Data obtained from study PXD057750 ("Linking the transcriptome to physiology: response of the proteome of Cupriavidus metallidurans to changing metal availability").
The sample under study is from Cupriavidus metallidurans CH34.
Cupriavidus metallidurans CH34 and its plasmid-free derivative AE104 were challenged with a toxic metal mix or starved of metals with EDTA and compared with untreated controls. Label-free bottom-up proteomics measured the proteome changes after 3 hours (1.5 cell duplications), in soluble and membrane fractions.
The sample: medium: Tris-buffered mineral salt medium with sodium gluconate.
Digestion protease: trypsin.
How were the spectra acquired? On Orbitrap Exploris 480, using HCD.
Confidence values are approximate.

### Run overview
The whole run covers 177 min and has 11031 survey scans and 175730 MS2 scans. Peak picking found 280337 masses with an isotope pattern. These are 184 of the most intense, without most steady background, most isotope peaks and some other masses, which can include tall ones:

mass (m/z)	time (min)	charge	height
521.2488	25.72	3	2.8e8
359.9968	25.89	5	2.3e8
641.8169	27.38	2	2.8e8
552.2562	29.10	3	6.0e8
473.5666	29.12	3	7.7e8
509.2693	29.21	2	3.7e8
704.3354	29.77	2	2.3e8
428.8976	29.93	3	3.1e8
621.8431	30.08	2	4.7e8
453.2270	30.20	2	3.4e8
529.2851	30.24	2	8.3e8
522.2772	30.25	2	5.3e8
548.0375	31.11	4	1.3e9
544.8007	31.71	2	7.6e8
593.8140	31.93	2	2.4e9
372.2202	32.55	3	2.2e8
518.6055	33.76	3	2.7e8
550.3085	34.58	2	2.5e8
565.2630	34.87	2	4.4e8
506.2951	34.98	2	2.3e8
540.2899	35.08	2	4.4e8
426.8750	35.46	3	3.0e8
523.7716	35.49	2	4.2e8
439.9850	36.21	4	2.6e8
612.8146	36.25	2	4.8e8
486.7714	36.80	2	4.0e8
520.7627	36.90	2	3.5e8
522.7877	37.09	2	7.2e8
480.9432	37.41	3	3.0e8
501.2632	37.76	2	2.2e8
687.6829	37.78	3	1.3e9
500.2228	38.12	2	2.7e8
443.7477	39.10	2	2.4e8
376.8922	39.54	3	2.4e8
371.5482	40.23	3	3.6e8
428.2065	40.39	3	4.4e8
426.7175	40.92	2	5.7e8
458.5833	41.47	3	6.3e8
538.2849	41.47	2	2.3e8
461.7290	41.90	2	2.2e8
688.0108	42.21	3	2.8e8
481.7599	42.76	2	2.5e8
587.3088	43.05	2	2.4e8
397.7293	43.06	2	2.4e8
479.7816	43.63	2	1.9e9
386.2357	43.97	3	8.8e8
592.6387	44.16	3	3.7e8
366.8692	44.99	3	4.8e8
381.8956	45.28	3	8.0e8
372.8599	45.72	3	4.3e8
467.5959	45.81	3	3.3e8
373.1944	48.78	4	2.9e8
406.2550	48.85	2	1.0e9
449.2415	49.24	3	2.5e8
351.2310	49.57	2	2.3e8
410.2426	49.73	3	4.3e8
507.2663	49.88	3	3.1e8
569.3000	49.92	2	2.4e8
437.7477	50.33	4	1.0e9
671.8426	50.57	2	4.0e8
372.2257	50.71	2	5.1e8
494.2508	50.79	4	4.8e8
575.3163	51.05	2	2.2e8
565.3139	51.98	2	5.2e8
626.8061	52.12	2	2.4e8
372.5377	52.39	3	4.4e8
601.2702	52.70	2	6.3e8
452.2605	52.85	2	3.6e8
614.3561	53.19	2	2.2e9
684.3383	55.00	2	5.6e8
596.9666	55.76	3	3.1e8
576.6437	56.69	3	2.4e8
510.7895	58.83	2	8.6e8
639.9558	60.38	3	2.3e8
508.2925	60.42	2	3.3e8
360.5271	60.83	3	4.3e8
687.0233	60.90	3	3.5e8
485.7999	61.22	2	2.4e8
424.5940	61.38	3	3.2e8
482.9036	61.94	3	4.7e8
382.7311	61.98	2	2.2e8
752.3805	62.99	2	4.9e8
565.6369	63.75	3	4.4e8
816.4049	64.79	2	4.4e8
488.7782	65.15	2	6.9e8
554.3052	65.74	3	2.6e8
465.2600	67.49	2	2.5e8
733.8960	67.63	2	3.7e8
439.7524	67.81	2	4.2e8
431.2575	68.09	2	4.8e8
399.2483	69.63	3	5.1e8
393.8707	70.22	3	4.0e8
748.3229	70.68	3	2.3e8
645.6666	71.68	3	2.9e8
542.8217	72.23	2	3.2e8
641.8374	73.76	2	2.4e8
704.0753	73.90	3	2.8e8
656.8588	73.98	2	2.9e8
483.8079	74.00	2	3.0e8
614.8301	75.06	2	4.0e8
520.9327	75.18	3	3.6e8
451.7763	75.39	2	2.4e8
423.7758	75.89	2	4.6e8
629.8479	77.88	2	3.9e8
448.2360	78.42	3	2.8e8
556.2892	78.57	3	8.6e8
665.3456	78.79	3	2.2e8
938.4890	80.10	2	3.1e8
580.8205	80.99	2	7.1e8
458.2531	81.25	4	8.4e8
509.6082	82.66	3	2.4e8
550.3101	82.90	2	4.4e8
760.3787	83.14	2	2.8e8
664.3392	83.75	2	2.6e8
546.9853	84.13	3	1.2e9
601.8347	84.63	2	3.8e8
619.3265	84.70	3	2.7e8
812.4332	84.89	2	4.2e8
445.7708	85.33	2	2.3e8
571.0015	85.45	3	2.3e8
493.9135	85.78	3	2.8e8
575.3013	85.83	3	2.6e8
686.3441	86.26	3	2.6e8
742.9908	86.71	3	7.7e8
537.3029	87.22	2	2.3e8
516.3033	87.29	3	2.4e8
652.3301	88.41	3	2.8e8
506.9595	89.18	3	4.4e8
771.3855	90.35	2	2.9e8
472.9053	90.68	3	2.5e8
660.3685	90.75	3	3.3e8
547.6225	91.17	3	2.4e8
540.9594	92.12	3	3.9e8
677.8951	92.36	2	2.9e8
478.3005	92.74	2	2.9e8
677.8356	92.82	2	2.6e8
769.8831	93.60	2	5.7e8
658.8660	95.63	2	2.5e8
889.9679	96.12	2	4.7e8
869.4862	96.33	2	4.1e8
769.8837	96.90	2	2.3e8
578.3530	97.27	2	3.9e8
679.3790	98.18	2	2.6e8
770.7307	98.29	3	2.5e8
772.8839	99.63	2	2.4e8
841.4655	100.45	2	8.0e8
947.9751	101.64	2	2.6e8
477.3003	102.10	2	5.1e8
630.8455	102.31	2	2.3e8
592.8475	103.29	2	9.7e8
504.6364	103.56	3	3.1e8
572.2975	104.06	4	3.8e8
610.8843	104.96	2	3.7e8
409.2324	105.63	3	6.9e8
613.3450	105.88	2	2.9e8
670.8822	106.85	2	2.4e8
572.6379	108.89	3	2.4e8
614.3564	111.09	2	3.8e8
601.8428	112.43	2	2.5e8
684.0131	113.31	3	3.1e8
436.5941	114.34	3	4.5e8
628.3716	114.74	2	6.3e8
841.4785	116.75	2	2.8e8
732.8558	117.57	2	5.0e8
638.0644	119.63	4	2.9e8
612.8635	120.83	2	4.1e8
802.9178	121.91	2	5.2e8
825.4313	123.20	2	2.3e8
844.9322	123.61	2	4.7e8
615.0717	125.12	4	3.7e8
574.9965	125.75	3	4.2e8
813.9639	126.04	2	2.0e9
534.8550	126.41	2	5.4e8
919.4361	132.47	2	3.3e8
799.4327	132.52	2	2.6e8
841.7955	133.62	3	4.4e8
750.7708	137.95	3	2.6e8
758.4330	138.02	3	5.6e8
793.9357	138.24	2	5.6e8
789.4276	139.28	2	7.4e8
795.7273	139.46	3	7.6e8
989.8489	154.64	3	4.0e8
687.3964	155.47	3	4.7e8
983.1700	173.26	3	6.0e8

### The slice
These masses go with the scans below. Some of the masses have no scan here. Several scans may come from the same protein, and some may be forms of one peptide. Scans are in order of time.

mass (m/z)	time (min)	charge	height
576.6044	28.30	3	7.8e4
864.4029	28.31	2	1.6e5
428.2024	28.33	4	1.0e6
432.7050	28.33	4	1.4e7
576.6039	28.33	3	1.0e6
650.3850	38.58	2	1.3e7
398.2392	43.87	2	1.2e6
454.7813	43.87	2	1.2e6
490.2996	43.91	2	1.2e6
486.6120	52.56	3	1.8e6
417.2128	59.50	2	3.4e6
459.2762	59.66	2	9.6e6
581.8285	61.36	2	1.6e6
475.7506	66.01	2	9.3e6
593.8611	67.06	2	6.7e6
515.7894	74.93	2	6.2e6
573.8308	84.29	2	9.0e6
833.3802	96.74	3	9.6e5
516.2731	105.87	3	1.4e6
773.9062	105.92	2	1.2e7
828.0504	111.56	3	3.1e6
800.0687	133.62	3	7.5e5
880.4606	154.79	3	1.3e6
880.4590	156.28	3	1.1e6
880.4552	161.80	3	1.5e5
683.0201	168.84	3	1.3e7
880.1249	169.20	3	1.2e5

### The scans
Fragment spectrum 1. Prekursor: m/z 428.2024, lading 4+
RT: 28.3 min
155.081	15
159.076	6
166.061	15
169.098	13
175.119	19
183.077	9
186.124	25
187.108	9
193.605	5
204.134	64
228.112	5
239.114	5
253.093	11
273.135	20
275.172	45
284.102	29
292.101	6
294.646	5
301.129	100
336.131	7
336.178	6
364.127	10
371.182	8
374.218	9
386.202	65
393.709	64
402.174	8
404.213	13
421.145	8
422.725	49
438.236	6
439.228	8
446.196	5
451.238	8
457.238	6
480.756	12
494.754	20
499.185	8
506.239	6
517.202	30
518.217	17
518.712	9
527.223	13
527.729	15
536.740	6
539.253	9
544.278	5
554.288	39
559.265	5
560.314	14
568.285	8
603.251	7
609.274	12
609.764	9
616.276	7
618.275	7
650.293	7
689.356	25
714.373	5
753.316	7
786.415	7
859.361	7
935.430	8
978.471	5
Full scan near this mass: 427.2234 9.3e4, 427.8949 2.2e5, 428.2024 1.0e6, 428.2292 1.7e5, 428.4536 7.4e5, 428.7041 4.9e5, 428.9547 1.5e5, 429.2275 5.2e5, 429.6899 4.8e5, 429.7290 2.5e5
Marked peaks: 204.134: y2 +GK; 275.172: y3 +A; 404.213: y4 +E; 544.278: y6 +S[Dehydrated]A; 714.373: y8 +GL; 301.129: b2 +YH; 402.174: b3 +T; 517.202: b4 +D; 616.276: b5 +V; 859.361: b7 +QD; 527.223: b9++ +HG; 618.275: b11++ +LS[Dehydrated]; 186.124: y2-H2O; 187.108: y2-NH3; 386.202: y4-H2O; 193.605: y4-H2O++; 457.238: y5-H2O; 539.253: y11-NH3++; 499.185: b4-H2O; 518.217: b9-H2O++; 518.712: b9-NH3++; 609.274: b11-H2O++; 609.764: b11-NH3++; 273.135: a2; 239.114: internal HT; 253.093: internal DH; 527.729: b9++ isotope
Assignment: YHTDVQDHGLS[Dehydrated]AEAGK - 70%; or YHTDVQDHGLSAE[Dehydrated]AGK - 10%; or something unlisted - 20%
Localization is not certain.

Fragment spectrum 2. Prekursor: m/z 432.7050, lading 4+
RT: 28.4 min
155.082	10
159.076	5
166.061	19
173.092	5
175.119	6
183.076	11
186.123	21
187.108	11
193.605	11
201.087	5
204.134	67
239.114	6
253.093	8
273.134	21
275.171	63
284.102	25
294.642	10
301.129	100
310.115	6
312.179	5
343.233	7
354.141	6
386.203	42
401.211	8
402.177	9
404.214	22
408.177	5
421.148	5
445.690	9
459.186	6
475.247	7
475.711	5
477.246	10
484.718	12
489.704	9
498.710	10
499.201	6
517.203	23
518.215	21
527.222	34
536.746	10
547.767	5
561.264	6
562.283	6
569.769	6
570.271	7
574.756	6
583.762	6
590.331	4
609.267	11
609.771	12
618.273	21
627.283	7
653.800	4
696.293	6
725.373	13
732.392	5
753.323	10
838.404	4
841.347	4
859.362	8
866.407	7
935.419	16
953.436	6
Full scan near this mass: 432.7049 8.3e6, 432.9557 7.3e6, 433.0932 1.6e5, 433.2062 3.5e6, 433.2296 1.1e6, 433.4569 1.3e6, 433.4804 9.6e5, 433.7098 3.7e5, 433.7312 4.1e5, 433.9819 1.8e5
Marked peaks: 204.134: y2 +GK; 275.171: y3 +A; 404.214: y4 +E; 475.247: y5 +A; 562.283: y6 +S; 732.392: y8 +GL; 301.129: b2 +YH; 402.177: b3 +T; 517.203: b4 +D; 859.362: b7 +VQD; 498.710: b8++ +H; 527.222: b9++ +G; 583.762: b10++ +L; 627.283: b11++ +S; 186.123: y2-H2O; 187.108: y2-NH3; 386.203: y4-H2O; 193.605: y4-H2O++; 547.767: y11-H2O++; 841.347: b7-H2O; 489.704: b8-H2O++; 518.215: b9-H2O++; 574.756: b10-H2O++; 618.273: b11-H2O++; 653.800: b12-H2O++; 273.134: a2; 159.076: internal SA; 173.092: internal AE-CO; 183.076: internal AE-H2O; 201.087: internal AE; 239.114: internal HT; 253.093: internal DH; 310.115: internal DHG; 354.141: internal HTD
Assignment: YHTDVQDHGLSAEAGK - 99%

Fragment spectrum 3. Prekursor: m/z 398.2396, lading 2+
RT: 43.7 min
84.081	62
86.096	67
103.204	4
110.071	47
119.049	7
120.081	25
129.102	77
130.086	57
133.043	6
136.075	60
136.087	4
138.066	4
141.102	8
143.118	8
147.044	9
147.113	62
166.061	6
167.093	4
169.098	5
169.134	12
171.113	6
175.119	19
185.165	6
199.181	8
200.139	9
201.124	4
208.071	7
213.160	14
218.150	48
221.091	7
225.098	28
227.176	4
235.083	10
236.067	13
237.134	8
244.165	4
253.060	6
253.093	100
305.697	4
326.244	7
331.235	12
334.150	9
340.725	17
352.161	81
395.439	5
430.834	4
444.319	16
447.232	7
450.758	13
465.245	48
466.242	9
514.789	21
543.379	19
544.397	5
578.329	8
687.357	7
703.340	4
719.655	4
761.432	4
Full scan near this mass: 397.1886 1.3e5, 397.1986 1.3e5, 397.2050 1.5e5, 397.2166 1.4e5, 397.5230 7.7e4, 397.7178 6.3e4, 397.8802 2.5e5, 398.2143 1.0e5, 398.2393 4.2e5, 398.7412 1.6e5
Marked peaks: 147.113: y1 +K; 218.150: y2 +A; 331.235: y3 +I; 444.319: y4 +L; 340.725: y6++ +HV; 253.093: b2 +DH; 352.161: b3 +V; 465.245: b4 +L; 578.329: b5 +I; 129.102: y1-H2O; 130.086: y1-NH3; 200.139: y2-H2O; 201.124: y2-NH3; 235.083: b2-H2O; 334.150: b3-H2O; 447.232: b4-H2O; 225.098: a2; 185.165: internal VL-CO; 199.181: internal LI-CO; 213.160: internal VL; 227.176: internal LI; 237.134: internal HV; 326.244: internal VLI; 84.081: immonium K-NH3; 86.096: immonium L/I; 110.071: immonium H
Assignment: DHVLIAK - 99%

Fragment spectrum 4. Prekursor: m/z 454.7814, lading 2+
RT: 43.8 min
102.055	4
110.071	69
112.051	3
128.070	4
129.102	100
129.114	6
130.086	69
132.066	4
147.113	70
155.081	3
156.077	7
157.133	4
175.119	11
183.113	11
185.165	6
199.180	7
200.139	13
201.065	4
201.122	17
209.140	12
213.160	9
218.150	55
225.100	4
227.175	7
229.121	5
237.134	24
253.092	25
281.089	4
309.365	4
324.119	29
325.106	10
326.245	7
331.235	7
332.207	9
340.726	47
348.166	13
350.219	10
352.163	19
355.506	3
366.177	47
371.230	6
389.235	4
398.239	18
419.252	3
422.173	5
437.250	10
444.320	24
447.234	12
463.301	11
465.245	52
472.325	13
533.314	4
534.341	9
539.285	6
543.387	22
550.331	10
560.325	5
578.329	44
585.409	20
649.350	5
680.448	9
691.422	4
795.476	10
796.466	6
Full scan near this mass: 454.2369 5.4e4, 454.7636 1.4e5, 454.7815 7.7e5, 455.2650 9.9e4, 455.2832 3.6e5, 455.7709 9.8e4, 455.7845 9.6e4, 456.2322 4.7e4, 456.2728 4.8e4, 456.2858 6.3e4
Relative to scan 3, this peptide measures about 113.08 Da heavier. The two peak together, so the shorter may have broken off the longer in the ion source. The peaks in common include scan 3's y1, y2, y3, y4 and y6++. Moved by the same mass: scan 3's b2 to 366.177 (b3 here), b3 to 465.245 (b4 here), b4 to 578.329 (b5 here), b5 to 691.422 (b6 here).
Marked peaks: 147.113: y1 +K; 218.150: y2 +A; 331.235: y3 +I; 444.320: y4 +L; 543.387: y5 +V; 680.448: y6 +H; 340.726: y6++; 795.476: y7 +D; 398.239: y7++; 229.121: b2 +LD; 366.177: b3 +H; 465.245: b4 +V; 578.329: b5 +L; 691.422: b6 +I; 129.102: y1-H2O; 130.086: y1-NH3; 200.139: y2-H2O; 332.207: y6-NH3++; 389.235: y7-H2O++; 348.166: b3-H2O; 447.234: b4-H2O; 560.325: b5-H2O; 201.122: a2; 437.250: a4; 550.331: a5; 185.165: internal VL-CO; 199.180: internal LI-CO; 209.140: internal HV-CO; 213.160: internal VL; 225.100: internal DH-CO; 227.175: internal LI; 237.134: internal HV; 253.092: internal DH; 326.245: internal VLI; 350.219: internal HVL; 352.163: internal DHV; 463.301: internal HVLI; 110.071: immonium H
Assignment: LDHVLIAK - 99%

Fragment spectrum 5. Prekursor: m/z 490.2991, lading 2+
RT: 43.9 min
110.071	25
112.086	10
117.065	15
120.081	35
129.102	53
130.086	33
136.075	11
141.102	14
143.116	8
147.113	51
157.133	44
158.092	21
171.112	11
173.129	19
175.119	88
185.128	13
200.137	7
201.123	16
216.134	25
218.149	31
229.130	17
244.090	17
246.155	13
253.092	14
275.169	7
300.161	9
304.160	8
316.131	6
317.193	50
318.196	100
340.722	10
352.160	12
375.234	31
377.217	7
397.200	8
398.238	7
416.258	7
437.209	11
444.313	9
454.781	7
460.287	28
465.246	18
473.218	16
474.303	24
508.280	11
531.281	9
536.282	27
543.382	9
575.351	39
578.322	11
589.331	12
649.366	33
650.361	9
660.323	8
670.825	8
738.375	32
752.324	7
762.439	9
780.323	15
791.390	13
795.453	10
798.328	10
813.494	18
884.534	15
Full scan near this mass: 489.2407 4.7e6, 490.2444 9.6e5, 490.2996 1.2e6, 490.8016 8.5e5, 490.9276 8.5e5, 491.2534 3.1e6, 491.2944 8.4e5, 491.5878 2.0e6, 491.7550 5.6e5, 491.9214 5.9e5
Relative to scan 4, the neutral mass is about 71.04 Da heavier. The peaks in common include that scan's y1, y2, y4, y5, y6++ and y7++. Moved by the same mass: that scan's b3 to 437.209 (b4 here), b4 to 536.282 (b5 here), b5 to 649.366 (b6 here).
Marked peaks: 147.113: y1 +K; 218.149: y2 +A; 444.313: y4 +LI; 543.382: y5 +V; 340.722: y6++ +H; 398.238: y7++ +D; 454.781: y8++ +L; 185.128: b2 +AL; 437.209: b4 +DH; 536.282: b5 +V; 649.366: b6 +L; 762.439: b7 +I; 129.102: y1-H2O; 130.086: y1-NH3; 200.137: y2-H2O; 201.123: y2-NH3; 157.133: a2; 352.160: internal DHV; 465.246: internal LDHV; 110.071: immonium H
Assignment: ALDHVLIAK - 99%

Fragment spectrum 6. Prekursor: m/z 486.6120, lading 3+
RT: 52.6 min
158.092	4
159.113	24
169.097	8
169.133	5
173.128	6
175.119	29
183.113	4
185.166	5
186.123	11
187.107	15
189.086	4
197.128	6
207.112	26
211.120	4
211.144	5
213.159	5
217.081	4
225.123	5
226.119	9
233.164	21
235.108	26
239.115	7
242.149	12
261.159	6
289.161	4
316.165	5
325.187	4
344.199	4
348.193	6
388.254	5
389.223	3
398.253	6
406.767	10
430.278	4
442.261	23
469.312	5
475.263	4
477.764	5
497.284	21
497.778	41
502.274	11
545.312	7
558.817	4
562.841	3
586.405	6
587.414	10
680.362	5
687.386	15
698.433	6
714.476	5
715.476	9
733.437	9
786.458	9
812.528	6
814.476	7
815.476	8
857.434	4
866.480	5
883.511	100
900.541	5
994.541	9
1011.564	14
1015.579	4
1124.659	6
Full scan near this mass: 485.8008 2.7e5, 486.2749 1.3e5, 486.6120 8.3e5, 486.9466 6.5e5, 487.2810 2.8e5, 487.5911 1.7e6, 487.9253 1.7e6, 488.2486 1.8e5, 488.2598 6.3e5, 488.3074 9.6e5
Marked peaks: 175.119: y1 +R; 289.161: y2 +N; 502.274: y4 +NV; 687.386: y5 +K[Carbamidomethyl]; 344.199: y5++; 786.458: y6 +V; 883.511: y7 +P; 442.261: y7++; 1011.564: y8 +Q; 1124.659: y9 +I; 562.841: y9++; 187.107: b2 +VS; 158.092: y1-NH3; 866.480: y7-NH3; 994.541: y8-NH3; 497.778: y8-NH3++; 169.097: b2-H2O; 316.165: b3-H2O; 159.113: a2; 169.133: internal PV-CO; 197.128: internal PV; 207.112: internal SF-CO; 226.119: internal QP; 233.164: internal FI-CO; 235.108: internal SF; 242.149: internal IQ; 261.159: internal FI; 325.187: internal QPV; 348.193: internal SFI
Assignment: VSFIQPVK[Carbamidomethyl]NVNR - 90%

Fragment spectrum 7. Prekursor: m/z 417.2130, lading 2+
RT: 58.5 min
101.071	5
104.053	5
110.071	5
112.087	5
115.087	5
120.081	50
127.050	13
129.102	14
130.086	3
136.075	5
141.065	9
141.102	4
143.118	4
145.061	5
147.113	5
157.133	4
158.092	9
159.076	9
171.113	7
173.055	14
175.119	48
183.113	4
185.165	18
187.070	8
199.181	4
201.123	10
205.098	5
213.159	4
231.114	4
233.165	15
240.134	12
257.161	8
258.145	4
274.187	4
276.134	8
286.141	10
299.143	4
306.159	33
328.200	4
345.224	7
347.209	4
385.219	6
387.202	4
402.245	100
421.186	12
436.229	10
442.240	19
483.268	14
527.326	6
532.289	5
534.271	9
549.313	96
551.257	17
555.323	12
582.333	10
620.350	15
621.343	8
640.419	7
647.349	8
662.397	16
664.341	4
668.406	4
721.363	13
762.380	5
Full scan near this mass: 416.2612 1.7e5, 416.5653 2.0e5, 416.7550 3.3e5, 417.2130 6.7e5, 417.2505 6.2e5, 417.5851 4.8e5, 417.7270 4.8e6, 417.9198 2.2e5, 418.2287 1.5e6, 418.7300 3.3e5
Marked peaks: 175.119: y1 +R; 306.159: y2 +M; 421.186: y3 +D; 534.271: y4 +L; 647.349: y5 +L; 762.380: y6 +D; 187.070: b2 +AD; 158.092: y1-NH3; 159.076: a2; 104.053: immonium M; 112.087: immonium R-NH3
Assignment: ADLLDMR - 99%
Further peaks fit a co-eluting peptide: GDLFGAVR (2+), giving 173.055: b2; 274.187: y2; 286.141: b3; 345.224: y3; 402.245: y4; 549.313: y5; 662.397: y6

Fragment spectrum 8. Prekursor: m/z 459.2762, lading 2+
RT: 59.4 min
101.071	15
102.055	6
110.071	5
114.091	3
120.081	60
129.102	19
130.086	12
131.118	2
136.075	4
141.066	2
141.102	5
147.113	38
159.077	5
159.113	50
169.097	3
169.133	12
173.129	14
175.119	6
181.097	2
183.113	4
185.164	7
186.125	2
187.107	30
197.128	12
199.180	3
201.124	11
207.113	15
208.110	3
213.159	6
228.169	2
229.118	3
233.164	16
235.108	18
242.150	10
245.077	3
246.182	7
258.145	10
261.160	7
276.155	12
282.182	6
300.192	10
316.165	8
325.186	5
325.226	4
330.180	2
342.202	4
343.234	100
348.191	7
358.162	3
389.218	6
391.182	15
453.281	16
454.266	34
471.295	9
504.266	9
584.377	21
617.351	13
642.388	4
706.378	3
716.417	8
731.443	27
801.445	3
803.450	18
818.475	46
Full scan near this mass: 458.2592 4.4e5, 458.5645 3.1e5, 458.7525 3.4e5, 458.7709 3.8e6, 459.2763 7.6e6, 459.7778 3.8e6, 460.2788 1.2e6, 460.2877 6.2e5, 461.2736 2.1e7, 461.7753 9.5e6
Relative to scan 6, this peptide measures about 540.28 Da lighter. Recurring here: that scan's b2. Moved by the same mass: scan 6's y5 to 147.113 (y1 here), y6 to 246.182 (y2 here), y7 to 343.234 (y3 here), y8 to 471.295 (y4 here), y9 to 584.377 (y5 here).
Marked peaks: 147.113: y1 +K; 246.182: y2 +V; 343.234: y3 +P; 471.295: y4 +Q; 584.377: y5 +I; 731.443: y6 +F; 818.475: y7 +S; 187.107: b2 +VS; 129.102: y1-H2O; 130.086: y1-NH3; 228.169: y2-H2O; 325.226: y3-H2O; 453.281: y4-H2O; 454.266: y4-NH3; 801.445: y7-NH3; 169.097: b2-H2O; 316.165: b3-H2O; 159.113: a2; 169.133: internal PV-CO; 197.128: internal PV; 207.113: internal SF-CO; 233.164: internal FI-CO; 235.108: internal SF; 242.150: internal IQ; 261.160: internal FI; 325.186: internal QPV; 330.180: internal SFI-H2O; 348.191: internal SFI; 389.218: internal FIQ; 101.071: immonium Q; 120.081: immonium F
Assignment: VSFIQPVK - 99%

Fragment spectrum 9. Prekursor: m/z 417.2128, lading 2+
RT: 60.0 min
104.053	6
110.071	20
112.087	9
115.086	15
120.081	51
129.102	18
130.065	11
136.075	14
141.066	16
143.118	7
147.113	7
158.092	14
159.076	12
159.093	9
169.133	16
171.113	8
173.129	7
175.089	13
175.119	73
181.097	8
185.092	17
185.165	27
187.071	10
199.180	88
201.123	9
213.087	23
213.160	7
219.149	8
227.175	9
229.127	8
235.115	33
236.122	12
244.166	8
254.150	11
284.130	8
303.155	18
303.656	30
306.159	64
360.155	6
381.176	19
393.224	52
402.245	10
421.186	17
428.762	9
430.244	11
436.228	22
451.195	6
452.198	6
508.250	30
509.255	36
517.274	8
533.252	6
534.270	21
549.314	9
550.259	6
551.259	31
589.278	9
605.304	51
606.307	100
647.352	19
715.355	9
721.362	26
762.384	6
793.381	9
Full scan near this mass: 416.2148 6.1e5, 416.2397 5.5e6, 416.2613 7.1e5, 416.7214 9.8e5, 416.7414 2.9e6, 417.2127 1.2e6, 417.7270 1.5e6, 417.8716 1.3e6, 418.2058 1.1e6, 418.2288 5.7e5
Same precursor as scan 7, but 2 min later. The peaks in common include that scan's b2, y1, y2, y3, y4, y5 and y6.
Marked peaks: 175.119: y1 +R; 306.159: y2 +M; 421.186: y3 +D; 534.270: y4 +L; 647.352: y5 +L; 762.384: y6 +D; 187.071: b2 +AD; 158.092: y1-NH3; 159.076: a2; 104.053: immonium M; 112.087: immonium R-NH3
Assignment: ADLLDMR - 99%

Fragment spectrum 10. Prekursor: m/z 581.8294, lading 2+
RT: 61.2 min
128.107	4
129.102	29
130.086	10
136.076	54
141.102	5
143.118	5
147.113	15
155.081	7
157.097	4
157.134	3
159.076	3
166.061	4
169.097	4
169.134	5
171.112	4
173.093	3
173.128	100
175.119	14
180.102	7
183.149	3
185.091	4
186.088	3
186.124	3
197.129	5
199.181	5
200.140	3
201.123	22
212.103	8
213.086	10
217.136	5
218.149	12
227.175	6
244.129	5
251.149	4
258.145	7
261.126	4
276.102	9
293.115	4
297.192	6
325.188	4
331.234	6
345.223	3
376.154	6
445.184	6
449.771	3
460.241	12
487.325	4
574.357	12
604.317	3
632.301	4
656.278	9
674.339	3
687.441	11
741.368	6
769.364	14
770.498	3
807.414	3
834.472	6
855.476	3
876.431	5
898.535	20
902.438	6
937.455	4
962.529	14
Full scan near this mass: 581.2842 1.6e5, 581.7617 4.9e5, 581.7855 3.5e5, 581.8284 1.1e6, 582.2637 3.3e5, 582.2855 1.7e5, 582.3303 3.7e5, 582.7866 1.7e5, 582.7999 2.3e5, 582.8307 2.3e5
Marked peaks: 147.113: y1 +K; 218.149: y2 +A; 331.234: y3 +I; 487.325: y5 +GV; 574.357: y6 +S; 687.441: y7 +L; 834.472: y8 +M[Oxidation]; 962.529: y10 +GA; 201.123: b2 +TV; 258.145: b3 +G; 129.102: y1-H2O; 130.086: y1-NH3; 200.140: y2-H2O; 898.535: y10-CH4SO; 173.128: a2; 244.129: internal SGV; 276.102: internal GAM[Oxidation]
Assignment: TVGAM[Oxidation]LSGVIAK - 99%

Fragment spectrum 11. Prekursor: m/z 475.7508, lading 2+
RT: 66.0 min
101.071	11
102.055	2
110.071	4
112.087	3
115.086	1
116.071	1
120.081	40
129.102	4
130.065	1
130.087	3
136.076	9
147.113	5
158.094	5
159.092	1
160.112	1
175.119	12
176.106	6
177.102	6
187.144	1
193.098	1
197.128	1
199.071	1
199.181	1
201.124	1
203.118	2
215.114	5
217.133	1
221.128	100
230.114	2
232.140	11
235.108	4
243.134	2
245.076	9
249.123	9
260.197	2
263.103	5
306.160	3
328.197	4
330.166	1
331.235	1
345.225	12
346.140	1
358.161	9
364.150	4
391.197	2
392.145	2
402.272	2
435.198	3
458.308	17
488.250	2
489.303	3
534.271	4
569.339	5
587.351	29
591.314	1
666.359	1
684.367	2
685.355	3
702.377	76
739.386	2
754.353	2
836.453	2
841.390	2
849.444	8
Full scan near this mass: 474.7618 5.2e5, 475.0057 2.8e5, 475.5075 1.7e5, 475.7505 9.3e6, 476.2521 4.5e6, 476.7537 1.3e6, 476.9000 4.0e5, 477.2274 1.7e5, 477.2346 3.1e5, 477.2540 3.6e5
Marked peaks: 175.119: y1 +R; 232.140: y2 +G; 345.225: y3 +I; 458.308: y4 +L; 587.351: y5 +E; 702.377: y6 +D; 849.444: y7 +F; 249.123: b2 +TF; 364.150: b3 +D; 158.094: y1-NH3; 215.114: y2-NH3; 328.197: y3-NH3; 569.339: y5-H2O; 684.367: y6-H2O; 685.355: y6-NH3; 346.140: b3-H2O; 221.128: a2; 235.108: internal FD-CO; 243.134: internal EL; 245.076: internal DE; 263.103: internal FD; 358.161: internal DEL; 392.145: internal FDE; 102.055: immonium E; 112.087: immonium R-NH3; 120.081: immonium F
Assignment: TFDELIGR - 99%
Further peaks fit a co-eluting peptide: KDFPVSGYVEMR (3+), giving 306.160: y2; 391.197: b3; 435.198: y3; 488.250: b4; 534.271: y4; 754.353: y6; 841.390: y7

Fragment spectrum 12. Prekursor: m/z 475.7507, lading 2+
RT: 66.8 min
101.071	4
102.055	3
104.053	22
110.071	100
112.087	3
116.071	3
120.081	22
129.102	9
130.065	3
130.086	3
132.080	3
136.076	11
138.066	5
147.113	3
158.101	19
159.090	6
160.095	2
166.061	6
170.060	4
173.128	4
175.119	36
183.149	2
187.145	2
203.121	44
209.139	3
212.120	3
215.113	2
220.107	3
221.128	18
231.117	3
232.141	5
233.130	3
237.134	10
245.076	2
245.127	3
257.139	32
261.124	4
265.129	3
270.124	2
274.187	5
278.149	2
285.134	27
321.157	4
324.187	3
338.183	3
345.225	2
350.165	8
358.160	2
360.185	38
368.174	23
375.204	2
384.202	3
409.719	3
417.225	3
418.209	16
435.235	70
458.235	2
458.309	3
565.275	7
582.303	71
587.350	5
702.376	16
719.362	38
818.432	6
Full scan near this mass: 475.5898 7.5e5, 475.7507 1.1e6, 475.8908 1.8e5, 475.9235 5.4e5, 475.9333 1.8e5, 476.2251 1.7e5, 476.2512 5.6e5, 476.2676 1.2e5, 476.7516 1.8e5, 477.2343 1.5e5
Same precursor as scan 11. Recurring here: that scan's y1, y2, y3, y4, y5 and y6.
Marked peaks: 175.119: y1 +R; 232.141: y2 +G; 345.225: y3 +I; 458.309: y4 +L; 587.350: y5 +E; 702.376: y6 +D; 719.362: b6; 215.113: y2-NH3; 221.128: a2; 102.055: immonium E; 112.087: immonium R-NH3; 120.081: immonium F
Assignment: TFDELIGR - 99%

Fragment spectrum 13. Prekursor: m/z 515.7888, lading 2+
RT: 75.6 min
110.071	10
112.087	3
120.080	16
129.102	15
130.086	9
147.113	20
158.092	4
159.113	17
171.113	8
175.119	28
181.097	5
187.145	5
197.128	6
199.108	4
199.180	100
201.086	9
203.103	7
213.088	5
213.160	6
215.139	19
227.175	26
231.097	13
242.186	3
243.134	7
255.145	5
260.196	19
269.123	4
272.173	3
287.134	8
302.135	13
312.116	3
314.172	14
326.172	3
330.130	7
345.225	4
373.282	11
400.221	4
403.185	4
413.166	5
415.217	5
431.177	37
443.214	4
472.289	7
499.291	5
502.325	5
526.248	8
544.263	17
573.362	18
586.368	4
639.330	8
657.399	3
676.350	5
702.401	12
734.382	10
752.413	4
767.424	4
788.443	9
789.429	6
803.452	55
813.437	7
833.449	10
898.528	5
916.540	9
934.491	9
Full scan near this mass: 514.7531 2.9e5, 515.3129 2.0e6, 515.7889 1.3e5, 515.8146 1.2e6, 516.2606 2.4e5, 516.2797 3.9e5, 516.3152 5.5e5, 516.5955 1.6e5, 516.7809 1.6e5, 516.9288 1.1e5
Marked peaks: 175.119: y1 +R; 345.225: y3 +GI; 586.368: y5 +QL; 657.399: y6 +A; 788.443: y7 +M; 243.134: b2 +EI; 158.092: y1-NH3; 215.139: a2; 112.087: immonium R-NH3
Assignment: EIMAQLGIR - 90%
Further peaks fit a co-eluting peptide: LLTEAEILK (2+), giving 147.113: y1; 227.175: b2; 260.196: y2; 373.282: y3; 502.325: y4; 573.362: y5; 702.401: y6; 803.452: y7; 916.540: y8

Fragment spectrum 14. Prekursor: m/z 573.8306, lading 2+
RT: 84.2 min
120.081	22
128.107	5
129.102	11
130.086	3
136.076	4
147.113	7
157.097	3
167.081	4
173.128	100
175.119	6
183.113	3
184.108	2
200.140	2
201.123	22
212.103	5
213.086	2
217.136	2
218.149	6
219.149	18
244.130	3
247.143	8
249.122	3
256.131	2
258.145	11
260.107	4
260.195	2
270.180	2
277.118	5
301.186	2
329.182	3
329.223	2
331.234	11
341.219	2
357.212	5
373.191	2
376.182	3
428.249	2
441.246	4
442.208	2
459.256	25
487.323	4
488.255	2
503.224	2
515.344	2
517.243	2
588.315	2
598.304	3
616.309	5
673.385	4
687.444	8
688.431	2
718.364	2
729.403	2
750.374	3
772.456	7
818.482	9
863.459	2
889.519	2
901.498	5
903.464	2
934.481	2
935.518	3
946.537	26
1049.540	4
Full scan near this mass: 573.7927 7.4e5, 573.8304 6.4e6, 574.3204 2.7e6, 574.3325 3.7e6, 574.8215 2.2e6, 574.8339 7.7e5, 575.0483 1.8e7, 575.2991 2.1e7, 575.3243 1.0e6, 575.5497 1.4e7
Compared with scan 10, the neutral mass is about 16.00 Da lighter. Recurring here: scan 10's b2, b3, y1, y2, y3, y5 and y7. Moved by the same mass: scan 10's y8 to 818.482, y10 to 946.537.
Marked peaks: 147.113: y1 +K; 218.149: y2 +A; 331.234: y3 +I; 487.323: y5 +GV; 687.444: y7 +LS; 818.482: y8 +M; 889.519: y9 +A; 946.537: y10 +G; 201.123: b2 +TV; 258.145: b3 +G; 329.182: b4 +A; 129.102: y1-H2O; 130.086: y1-NH3; 200.140: y2-H2O; 183.113: b2-H2O; 442.208: b5-H2O; 173.128: a2; 301.186: a4; 157.097: internal VG; 244.130: internal SGV; 260.107: internal GAM; 270.180: internal GVI; 341.219: internal GVIA; 357.212: internal LSGV; 373.191: internal GAML
Assignment: TVGAMLSGVIAK - 99%
Further peaks fit a co-eluting peptide: VFEVTLPGTGK (2+), giving 247.143: b2; 459.256: y5; 673.385: y7; 772.456: y8; 901.498: y9

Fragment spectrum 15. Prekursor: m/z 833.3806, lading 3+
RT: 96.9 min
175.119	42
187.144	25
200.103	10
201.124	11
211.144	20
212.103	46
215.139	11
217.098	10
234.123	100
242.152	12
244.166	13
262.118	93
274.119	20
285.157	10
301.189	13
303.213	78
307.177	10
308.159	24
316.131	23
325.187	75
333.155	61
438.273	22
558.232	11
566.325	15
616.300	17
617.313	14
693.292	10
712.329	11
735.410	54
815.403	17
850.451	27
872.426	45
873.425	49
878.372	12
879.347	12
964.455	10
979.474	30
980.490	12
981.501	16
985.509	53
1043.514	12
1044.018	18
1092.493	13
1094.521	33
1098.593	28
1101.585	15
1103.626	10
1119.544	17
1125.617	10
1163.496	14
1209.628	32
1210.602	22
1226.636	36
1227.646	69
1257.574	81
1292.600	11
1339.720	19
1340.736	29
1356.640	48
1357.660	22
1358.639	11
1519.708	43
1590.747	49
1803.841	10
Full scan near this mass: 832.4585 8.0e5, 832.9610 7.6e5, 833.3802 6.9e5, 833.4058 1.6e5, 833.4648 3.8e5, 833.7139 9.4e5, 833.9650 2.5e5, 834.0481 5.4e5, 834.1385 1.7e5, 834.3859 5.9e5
Marked peaks: 175.119: y1 +R; 303.213: y2 +K; 735.410: y6; 850.451: y7 +D; 979.474: y8 +E; 1094.521: y9 +D; 1257.574: y10 +Y; 1356.640: y11 +V; 1519.708: y12 +Y; 1590.747: y13 +A; 1803.841: y16 +GGV; 262.118: b2 +NF; 333.155: b3 +A; 316.131: b3-NH3; 234.123: a2; 200.103: internal AAG; 285.157: internal GGVA
Assignment: NFAAGM[Oxidation]SGGVAYVYDEDGLFDKR - 99%
Further peaks fit a co-eluting peptide: NPLIQIIGAQPAEGSR (2+), giving 212.103: b2; 325.187: b3; 438.273: b4; 566.325: b5; 616.300: y6; 815.403: y8; 872.426: y9; 985.509: y10; 1098.593: y11

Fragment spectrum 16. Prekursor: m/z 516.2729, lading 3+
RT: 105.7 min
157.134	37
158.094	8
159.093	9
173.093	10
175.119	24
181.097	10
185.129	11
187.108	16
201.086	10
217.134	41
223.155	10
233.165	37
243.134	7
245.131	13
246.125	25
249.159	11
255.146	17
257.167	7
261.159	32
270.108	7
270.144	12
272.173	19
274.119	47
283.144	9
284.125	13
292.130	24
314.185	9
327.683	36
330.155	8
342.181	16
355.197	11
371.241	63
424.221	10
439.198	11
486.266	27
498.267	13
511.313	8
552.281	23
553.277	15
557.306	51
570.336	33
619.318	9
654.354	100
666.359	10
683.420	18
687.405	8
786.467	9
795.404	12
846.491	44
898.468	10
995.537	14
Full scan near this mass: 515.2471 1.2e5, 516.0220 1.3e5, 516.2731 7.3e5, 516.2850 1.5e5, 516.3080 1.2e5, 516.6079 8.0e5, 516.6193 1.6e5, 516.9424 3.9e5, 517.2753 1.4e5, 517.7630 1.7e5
Marked peaks: 175.119: y1 +R; 272.173: y2 +P; 371.241: y3 +V; 486.266: y4 +D; 557.306: y5 +A; 654.354: y6 +P; 327.683: y6++; 898.468: y8 +PF; 995.537: y9 +P; 498.267: y9++; 261.159: b2 +IF; 424.221: b3 +Y; 552.281: b4 +Q; 158.094: y1-NH3; 255.146: y2-NH3; 233.165: a2; 217.134: internal PF-CO; 245.131: internal PF; 284.125: internal PAD; 292.130: internal YQ; 342.181: internal PPF; 439.198: internal FYQ
Assignment: IFYQPPFPADVPR - 99%

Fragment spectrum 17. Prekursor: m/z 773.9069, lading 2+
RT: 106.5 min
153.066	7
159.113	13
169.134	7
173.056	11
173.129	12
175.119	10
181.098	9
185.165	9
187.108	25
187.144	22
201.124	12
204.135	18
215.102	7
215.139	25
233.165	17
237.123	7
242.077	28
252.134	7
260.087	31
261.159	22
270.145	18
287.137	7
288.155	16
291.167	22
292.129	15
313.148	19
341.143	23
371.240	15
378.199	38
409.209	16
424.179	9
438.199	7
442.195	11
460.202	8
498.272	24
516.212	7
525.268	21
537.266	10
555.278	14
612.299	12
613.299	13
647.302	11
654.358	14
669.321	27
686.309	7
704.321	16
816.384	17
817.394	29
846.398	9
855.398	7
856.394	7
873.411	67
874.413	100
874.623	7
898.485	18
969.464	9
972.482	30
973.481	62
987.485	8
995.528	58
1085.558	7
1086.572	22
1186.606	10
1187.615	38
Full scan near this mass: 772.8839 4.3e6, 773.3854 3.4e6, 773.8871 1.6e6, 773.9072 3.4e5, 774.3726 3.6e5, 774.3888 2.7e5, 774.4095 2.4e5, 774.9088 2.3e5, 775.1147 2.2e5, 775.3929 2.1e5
Same neutral mass as scan 16, in a different charge state. Recurring here: scan 16's b2, y1, y3, y6, y8, y9 and y9++.
Marked peaks: 175.119: y1 +R; 371.240: y3 +VP; 654.358: y6 +PAD; 898.485: y8 +PF; 995.528: y9 +P; 498.272: y9++; 261.159: b2 +IF; 973.481: b8-NH3; 233.165: a2
Assignment: IFYQPPFPADVPR - 99%
Further peaks fit a co-eluting peptide: GDSVTLVGFGSFSSGK (2+), giving 173.056: b2; 204.135: y2; 260.087: b3; 291.167: y3; 378.199: y4; 460.202: b5; 525.268: y5; 612.299: y6; 669.321: y7; 816.384: y8; 873.411: y9; 972.482: y10; 1085.558: y11; 1186.606: y12

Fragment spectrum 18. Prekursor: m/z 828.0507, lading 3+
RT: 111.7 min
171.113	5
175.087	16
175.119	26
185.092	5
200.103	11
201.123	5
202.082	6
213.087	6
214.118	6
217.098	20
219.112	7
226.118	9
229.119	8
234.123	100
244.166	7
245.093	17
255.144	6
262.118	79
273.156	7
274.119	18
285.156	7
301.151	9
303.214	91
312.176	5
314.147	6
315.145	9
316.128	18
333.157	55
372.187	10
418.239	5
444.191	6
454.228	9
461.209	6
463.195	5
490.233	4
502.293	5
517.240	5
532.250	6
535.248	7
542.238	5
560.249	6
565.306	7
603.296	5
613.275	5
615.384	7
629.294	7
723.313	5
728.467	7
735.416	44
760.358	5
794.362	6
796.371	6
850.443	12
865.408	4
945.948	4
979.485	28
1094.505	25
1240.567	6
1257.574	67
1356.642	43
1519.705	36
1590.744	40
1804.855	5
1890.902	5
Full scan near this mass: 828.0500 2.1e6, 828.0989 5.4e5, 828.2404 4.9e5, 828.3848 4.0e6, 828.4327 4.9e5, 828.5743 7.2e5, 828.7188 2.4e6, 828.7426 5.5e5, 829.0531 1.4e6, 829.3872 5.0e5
Against scan 15, this peptide measures about 15.99 Da lighter. Shared peaks include that scan's y6, y7, y8, y9, y10, y11, y12 and y13.
Marked peaks: 175.119: y1 +R; 303.214: y2 +K; 418.239: y3 +D; 565.306: y4 +F; 735.416: y6 +GL; 850.443: y7 +D; 979.485: y8 +E; 1094.505: y9 +D; 1257.574: y10 +Y; 629.294: y10++; 1356.642: y11 +V; 1519.705: y12 +Y; 760.358: y12++; 1590.744: y13 +A; 1890.902: y17; 945.948: y17++; 262.118: b2 +NF; 333.157: b3 +A; 865.408: y15-NH3++; 245.093: b2-NH3; 315.145: b3-H2O; 316.128: b3-NH3; 444.191: b5-NH3; 234.123: a2; 171.113: internal VA; 200.103: internal AAG; 202.082: internal SGG; 214.118: internal GGV; 219.112: internal FA; 285.156: internal GGVA; 301.151: internal SGGV
Assignment: NFAAGMSGGVAYVYDEDGLFDKR - 99%

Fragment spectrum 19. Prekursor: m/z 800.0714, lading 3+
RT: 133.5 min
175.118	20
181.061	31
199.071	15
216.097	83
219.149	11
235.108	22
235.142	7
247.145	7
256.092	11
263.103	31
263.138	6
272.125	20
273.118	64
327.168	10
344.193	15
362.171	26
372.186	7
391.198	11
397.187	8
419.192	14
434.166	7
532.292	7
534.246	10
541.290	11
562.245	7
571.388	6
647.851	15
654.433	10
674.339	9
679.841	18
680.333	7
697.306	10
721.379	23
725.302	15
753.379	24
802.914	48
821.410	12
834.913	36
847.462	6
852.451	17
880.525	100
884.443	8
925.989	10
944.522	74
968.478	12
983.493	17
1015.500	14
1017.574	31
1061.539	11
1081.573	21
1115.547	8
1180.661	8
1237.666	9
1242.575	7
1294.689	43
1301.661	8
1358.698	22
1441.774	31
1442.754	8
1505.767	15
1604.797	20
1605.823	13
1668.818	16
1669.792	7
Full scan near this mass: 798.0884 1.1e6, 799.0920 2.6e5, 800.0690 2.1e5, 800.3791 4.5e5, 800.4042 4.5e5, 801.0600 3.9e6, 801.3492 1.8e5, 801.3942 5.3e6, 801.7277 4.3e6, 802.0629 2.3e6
Marked peaks: 175.118: y1 +R; 674.339: y6; 821.410: y7 +F; 968.478: y8 +F; 1115.547: y9 +F
Assignment: FQGKPEHVVNFFFFVAEEAR - 90%
Further peaks fit a co-eluting peptide: SQGVDFVYFGGYHPEM[Oxidation]GLLLR (3+), giving 216.097: b2; 273.118: b3; 372.186: b4; 571.388: y5; 847.462: y7; 944.522: y8; 1081.573: y9; 1301.661: y11; 1668.818: y14

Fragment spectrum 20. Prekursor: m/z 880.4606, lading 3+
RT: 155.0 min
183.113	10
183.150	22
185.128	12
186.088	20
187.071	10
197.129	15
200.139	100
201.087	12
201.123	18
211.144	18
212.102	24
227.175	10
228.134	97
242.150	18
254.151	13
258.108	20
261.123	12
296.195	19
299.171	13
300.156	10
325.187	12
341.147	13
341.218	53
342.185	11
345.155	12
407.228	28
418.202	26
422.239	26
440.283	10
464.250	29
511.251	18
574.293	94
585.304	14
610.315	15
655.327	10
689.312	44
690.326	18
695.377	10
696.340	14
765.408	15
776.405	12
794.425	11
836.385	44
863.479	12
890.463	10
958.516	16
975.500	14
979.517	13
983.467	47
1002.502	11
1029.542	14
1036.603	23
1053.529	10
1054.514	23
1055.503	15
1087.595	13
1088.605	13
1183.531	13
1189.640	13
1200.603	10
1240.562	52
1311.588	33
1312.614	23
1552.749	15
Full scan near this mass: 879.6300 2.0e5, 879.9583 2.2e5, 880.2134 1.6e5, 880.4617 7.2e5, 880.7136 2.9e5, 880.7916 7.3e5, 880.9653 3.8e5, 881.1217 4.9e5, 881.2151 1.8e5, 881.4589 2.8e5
Marked peaks: 418.202: y4; 574.293: y6 +GV; 689.312: y7 +N[Deamidated]; 836.385: y8 +F; 983.467: y9 +F; 1183.531: y11 +EA; 1240.562: y12 +G; 1311.588: y13 +A; 1552.749: y16 +GAI; 228.134: b2 +NI; 341.218: b3 +I; 440.283: b4 +V; 1087.595: b10; 695.377: b7-NH3; 200.139: a2; 183.113: internal TV-H2O; 185.128: internal AI; 187.071: internal GE; 201.087: internal EA; 201.123: internal TV; 227.175: internal II; 242.150: internal GAI; 258.108: internal AGE; 1088.605: b10 isotope
Assignment: NIIVGNTVLYGAIAGEAFFN[Deamidated]GVGGER - 50%; or something unlisted - 50%

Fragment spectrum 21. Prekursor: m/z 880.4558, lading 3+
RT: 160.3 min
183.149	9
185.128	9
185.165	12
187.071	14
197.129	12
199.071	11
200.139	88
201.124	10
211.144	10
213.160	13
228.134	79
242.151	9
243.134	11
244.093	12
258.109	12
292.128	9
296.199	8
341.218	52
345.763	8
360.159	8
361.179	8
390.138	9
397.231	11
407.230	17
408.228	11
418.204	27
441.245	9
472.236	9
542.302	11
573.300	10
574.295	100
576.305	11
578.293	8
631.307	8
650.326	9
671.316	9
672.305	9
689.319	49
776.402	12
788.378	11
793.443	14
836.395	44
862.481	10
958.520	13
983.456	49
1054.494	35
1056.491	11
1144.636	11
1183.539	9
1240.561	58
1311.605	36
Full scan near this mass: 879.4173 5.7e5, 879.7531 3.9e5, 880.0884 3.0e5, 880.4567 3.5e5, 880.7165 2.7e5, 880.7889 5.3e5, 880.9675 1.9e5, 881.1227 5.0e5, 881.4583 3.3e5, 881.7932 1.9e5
Marked peaks: 361.179: y3 +GER; 418.204: y4 +G; 574.295: y6 +GV; 689.319: y7 +N[Deamidated]; 836.395: y8 +F; 983.456: y9 +F; 1054.494: y10 +A; 1183.539: y11 +E; 1240.561: y12 +G; 1311.605: y13 +A; 228.134: b2 +NI; 341.218: b3 +I; 1144.636: b11; 671.316: y7-H2O; 200.139: a2; 185.128: internal AI; 185.165: internal IV-CO; 187.071: internal GE; 201.124: internal TV; 213.160: internal IV; 242.151: internal GAI; 244.093: internal GGE; 258.109: internal AGE; 292.128: internal YGA
Assignment: NIIVGNTVLYGAIAGEAFFN[Deamidated]GVGGER - 99%

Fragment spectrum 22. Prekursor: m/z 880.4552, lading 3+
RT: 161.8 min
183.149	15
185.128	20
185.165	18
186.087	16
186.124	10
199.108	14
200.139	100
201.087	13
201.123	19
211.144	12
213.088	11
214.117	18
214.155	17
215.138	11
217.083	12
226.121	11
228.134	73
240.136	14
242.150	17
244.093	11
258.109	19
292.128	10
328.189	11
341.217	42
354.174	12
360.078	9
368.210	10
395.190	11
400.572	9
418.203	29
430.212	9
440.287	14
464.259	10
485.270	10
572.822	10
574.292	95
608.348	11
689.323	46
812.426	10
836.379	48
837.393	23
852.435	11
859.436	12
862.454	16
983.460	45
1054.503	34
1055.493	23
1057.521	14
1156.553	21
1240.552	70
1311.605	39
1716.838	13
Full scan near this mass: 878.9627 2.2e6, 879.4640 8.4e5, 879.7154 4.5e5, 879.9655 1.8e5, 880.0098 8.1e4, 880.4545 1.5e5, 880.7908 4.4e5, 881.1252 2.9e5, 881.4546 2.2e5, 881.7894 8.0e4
Same precursor as scan 21, but 2 min later. Recurring here: that scan's y4, y6, y7, y8, y9, y10, y12 and y13.
Marked peaks: 418.203: y4; 574.292: y6 +GV; 689.323: y7 +N[Deamidated]; 836.379: y8 +F; 983.460: y9 +F; 1054.503: y10 +A; 1240.552: y12 +GE; 1311.605: y13 +A; 228.134: b2 +NI; 341.217: b3 +I; 440.287: b4 +V; 200.139: a2; 185.128: internal AI; 201.087: internal EA; 201.123: internal TV; 214.117: internal GVG; 242.150: internal GAI; 244.093: internal GGE; 258.109: internal AGE; 292.128: internal YGA
Assignment: NIIVGNTVLYGAIAGEAFFN[Deamidated]GVGGER - 90%

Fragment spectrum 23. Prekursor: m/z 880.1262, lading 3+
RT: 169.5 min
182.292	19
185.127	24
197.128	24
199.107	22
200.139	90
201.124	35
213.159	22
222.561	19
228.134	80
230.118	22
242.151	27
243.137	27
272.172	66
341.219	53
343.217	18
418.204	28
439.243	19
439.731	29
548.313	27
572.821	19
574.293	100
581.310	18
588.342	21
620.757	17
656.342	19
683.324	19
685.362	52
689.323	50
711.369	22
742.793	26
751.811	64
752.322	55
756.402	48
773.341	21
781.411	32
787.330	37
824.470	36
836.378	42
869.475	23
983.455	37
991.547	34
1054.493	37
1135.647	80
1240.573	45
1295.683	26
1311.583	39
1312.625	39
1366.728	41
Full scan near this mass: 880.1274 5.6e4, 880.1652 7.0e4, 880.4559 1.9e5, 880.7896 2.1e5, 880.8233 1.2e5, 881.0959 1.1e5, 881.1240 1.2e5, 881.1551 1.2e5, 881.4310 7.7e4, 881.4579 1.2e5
Relative to scan 22, the neutral mass is about 0.99 Da lighter. Recurring here: that scan's b2, b3, y4 and y6.
Marked peaks: 418.204: y4; 574.293: y6 +GV; 228.134: b2 +NI; 341.219: b3 +I; 200.139: a2; 242.151: internal GAI
Assignment: NIIVGNTVLYGAIAGEAFFNGVGGER - 60%; or something unlisted - 40%

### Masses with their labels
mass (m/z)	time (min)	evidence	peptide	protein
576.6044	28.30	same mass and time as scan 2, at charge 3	YHTDVQDHGLSAEAGK	gltB
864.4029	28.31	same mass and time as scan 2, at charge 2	YHTDVQDHGLSAEAGK	gltB
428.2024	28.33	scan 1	YHTDVQDHGLS[Dehydrated]AEAGK (site uncertain)	gltB
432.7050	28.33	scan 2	YHTDVQDHGLSAEAGK	gltB
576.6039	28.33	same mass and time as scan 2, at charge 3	YHTDVQDHGLSAEAGK	gltB
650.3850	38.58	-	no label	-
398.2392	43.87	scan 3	DHVLIAK	gltB
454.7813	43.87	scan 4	LDHVLIAK	gltB
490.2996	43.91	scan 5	ALDHVLIAK	gltB
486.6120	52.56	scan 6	VSFIQPVK[Carbamidomethyl]NVNR	gltB
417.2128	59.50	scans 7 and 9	ADLLDMR	gltB
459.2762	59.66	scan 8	VSFIQPVK	gltB
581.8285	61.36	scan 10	TVGAM[Oxidation]LSGVIAK	gltB
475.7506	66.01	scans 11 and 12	TFDELIGR	gltB
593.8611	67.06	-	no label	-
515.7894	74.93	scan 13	EIMAQLGIR	gltB
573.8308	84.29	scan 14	TVGAMLSGVIAK	gltB
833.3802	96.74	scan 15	NFAAGM[Oxidation]SGGVAYVYDEDGLFDKR	gltB
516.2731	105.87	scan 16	IFYQPPFPADVPR	gltB
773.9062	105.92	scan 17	IFYQPPFPADVPR	gltB
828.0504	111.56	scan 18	NFAAGMSGGVAYVYDEDGLFDKR	gltB
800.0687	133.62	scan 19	FQGKPEHVVNFFFFVAEEAR	gltB
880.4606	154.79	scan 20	NIIVGNTVLYGAIAGEAFFN[Deamidated]GVGGER (uncertain)	gltB, if the peptide is right
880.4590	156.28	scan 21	NIIVGNTVLYGAIAGEAFFN[Deamidated]GVGGER	gltB
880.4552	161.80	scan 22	NIIVGNTVLYGAIAGEAFFN[Deamidated]GVGGER	gltB
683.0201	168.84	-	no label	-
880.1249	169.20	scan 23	NIIVGNTVLYGAIAGEAFFNGVGGER (uncertain)	gltB, if the peptide is right

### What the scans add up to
- Scans 1, 2, 3, 4, 5, 6, 7, 8, 9, 10, 11, 12, 13, 14, 15, 16, 17, 18, 19, 21 and 22: 14 peptides of Glutamate synthase [NADPH] large chain (gltB, Q1LI91). These scans cover residues 1247-1290, 1306-1343, 1354-1377, 1445-1470 and 1507-1529 of its 1631 residues. Scans 20 and 23 may belong here too.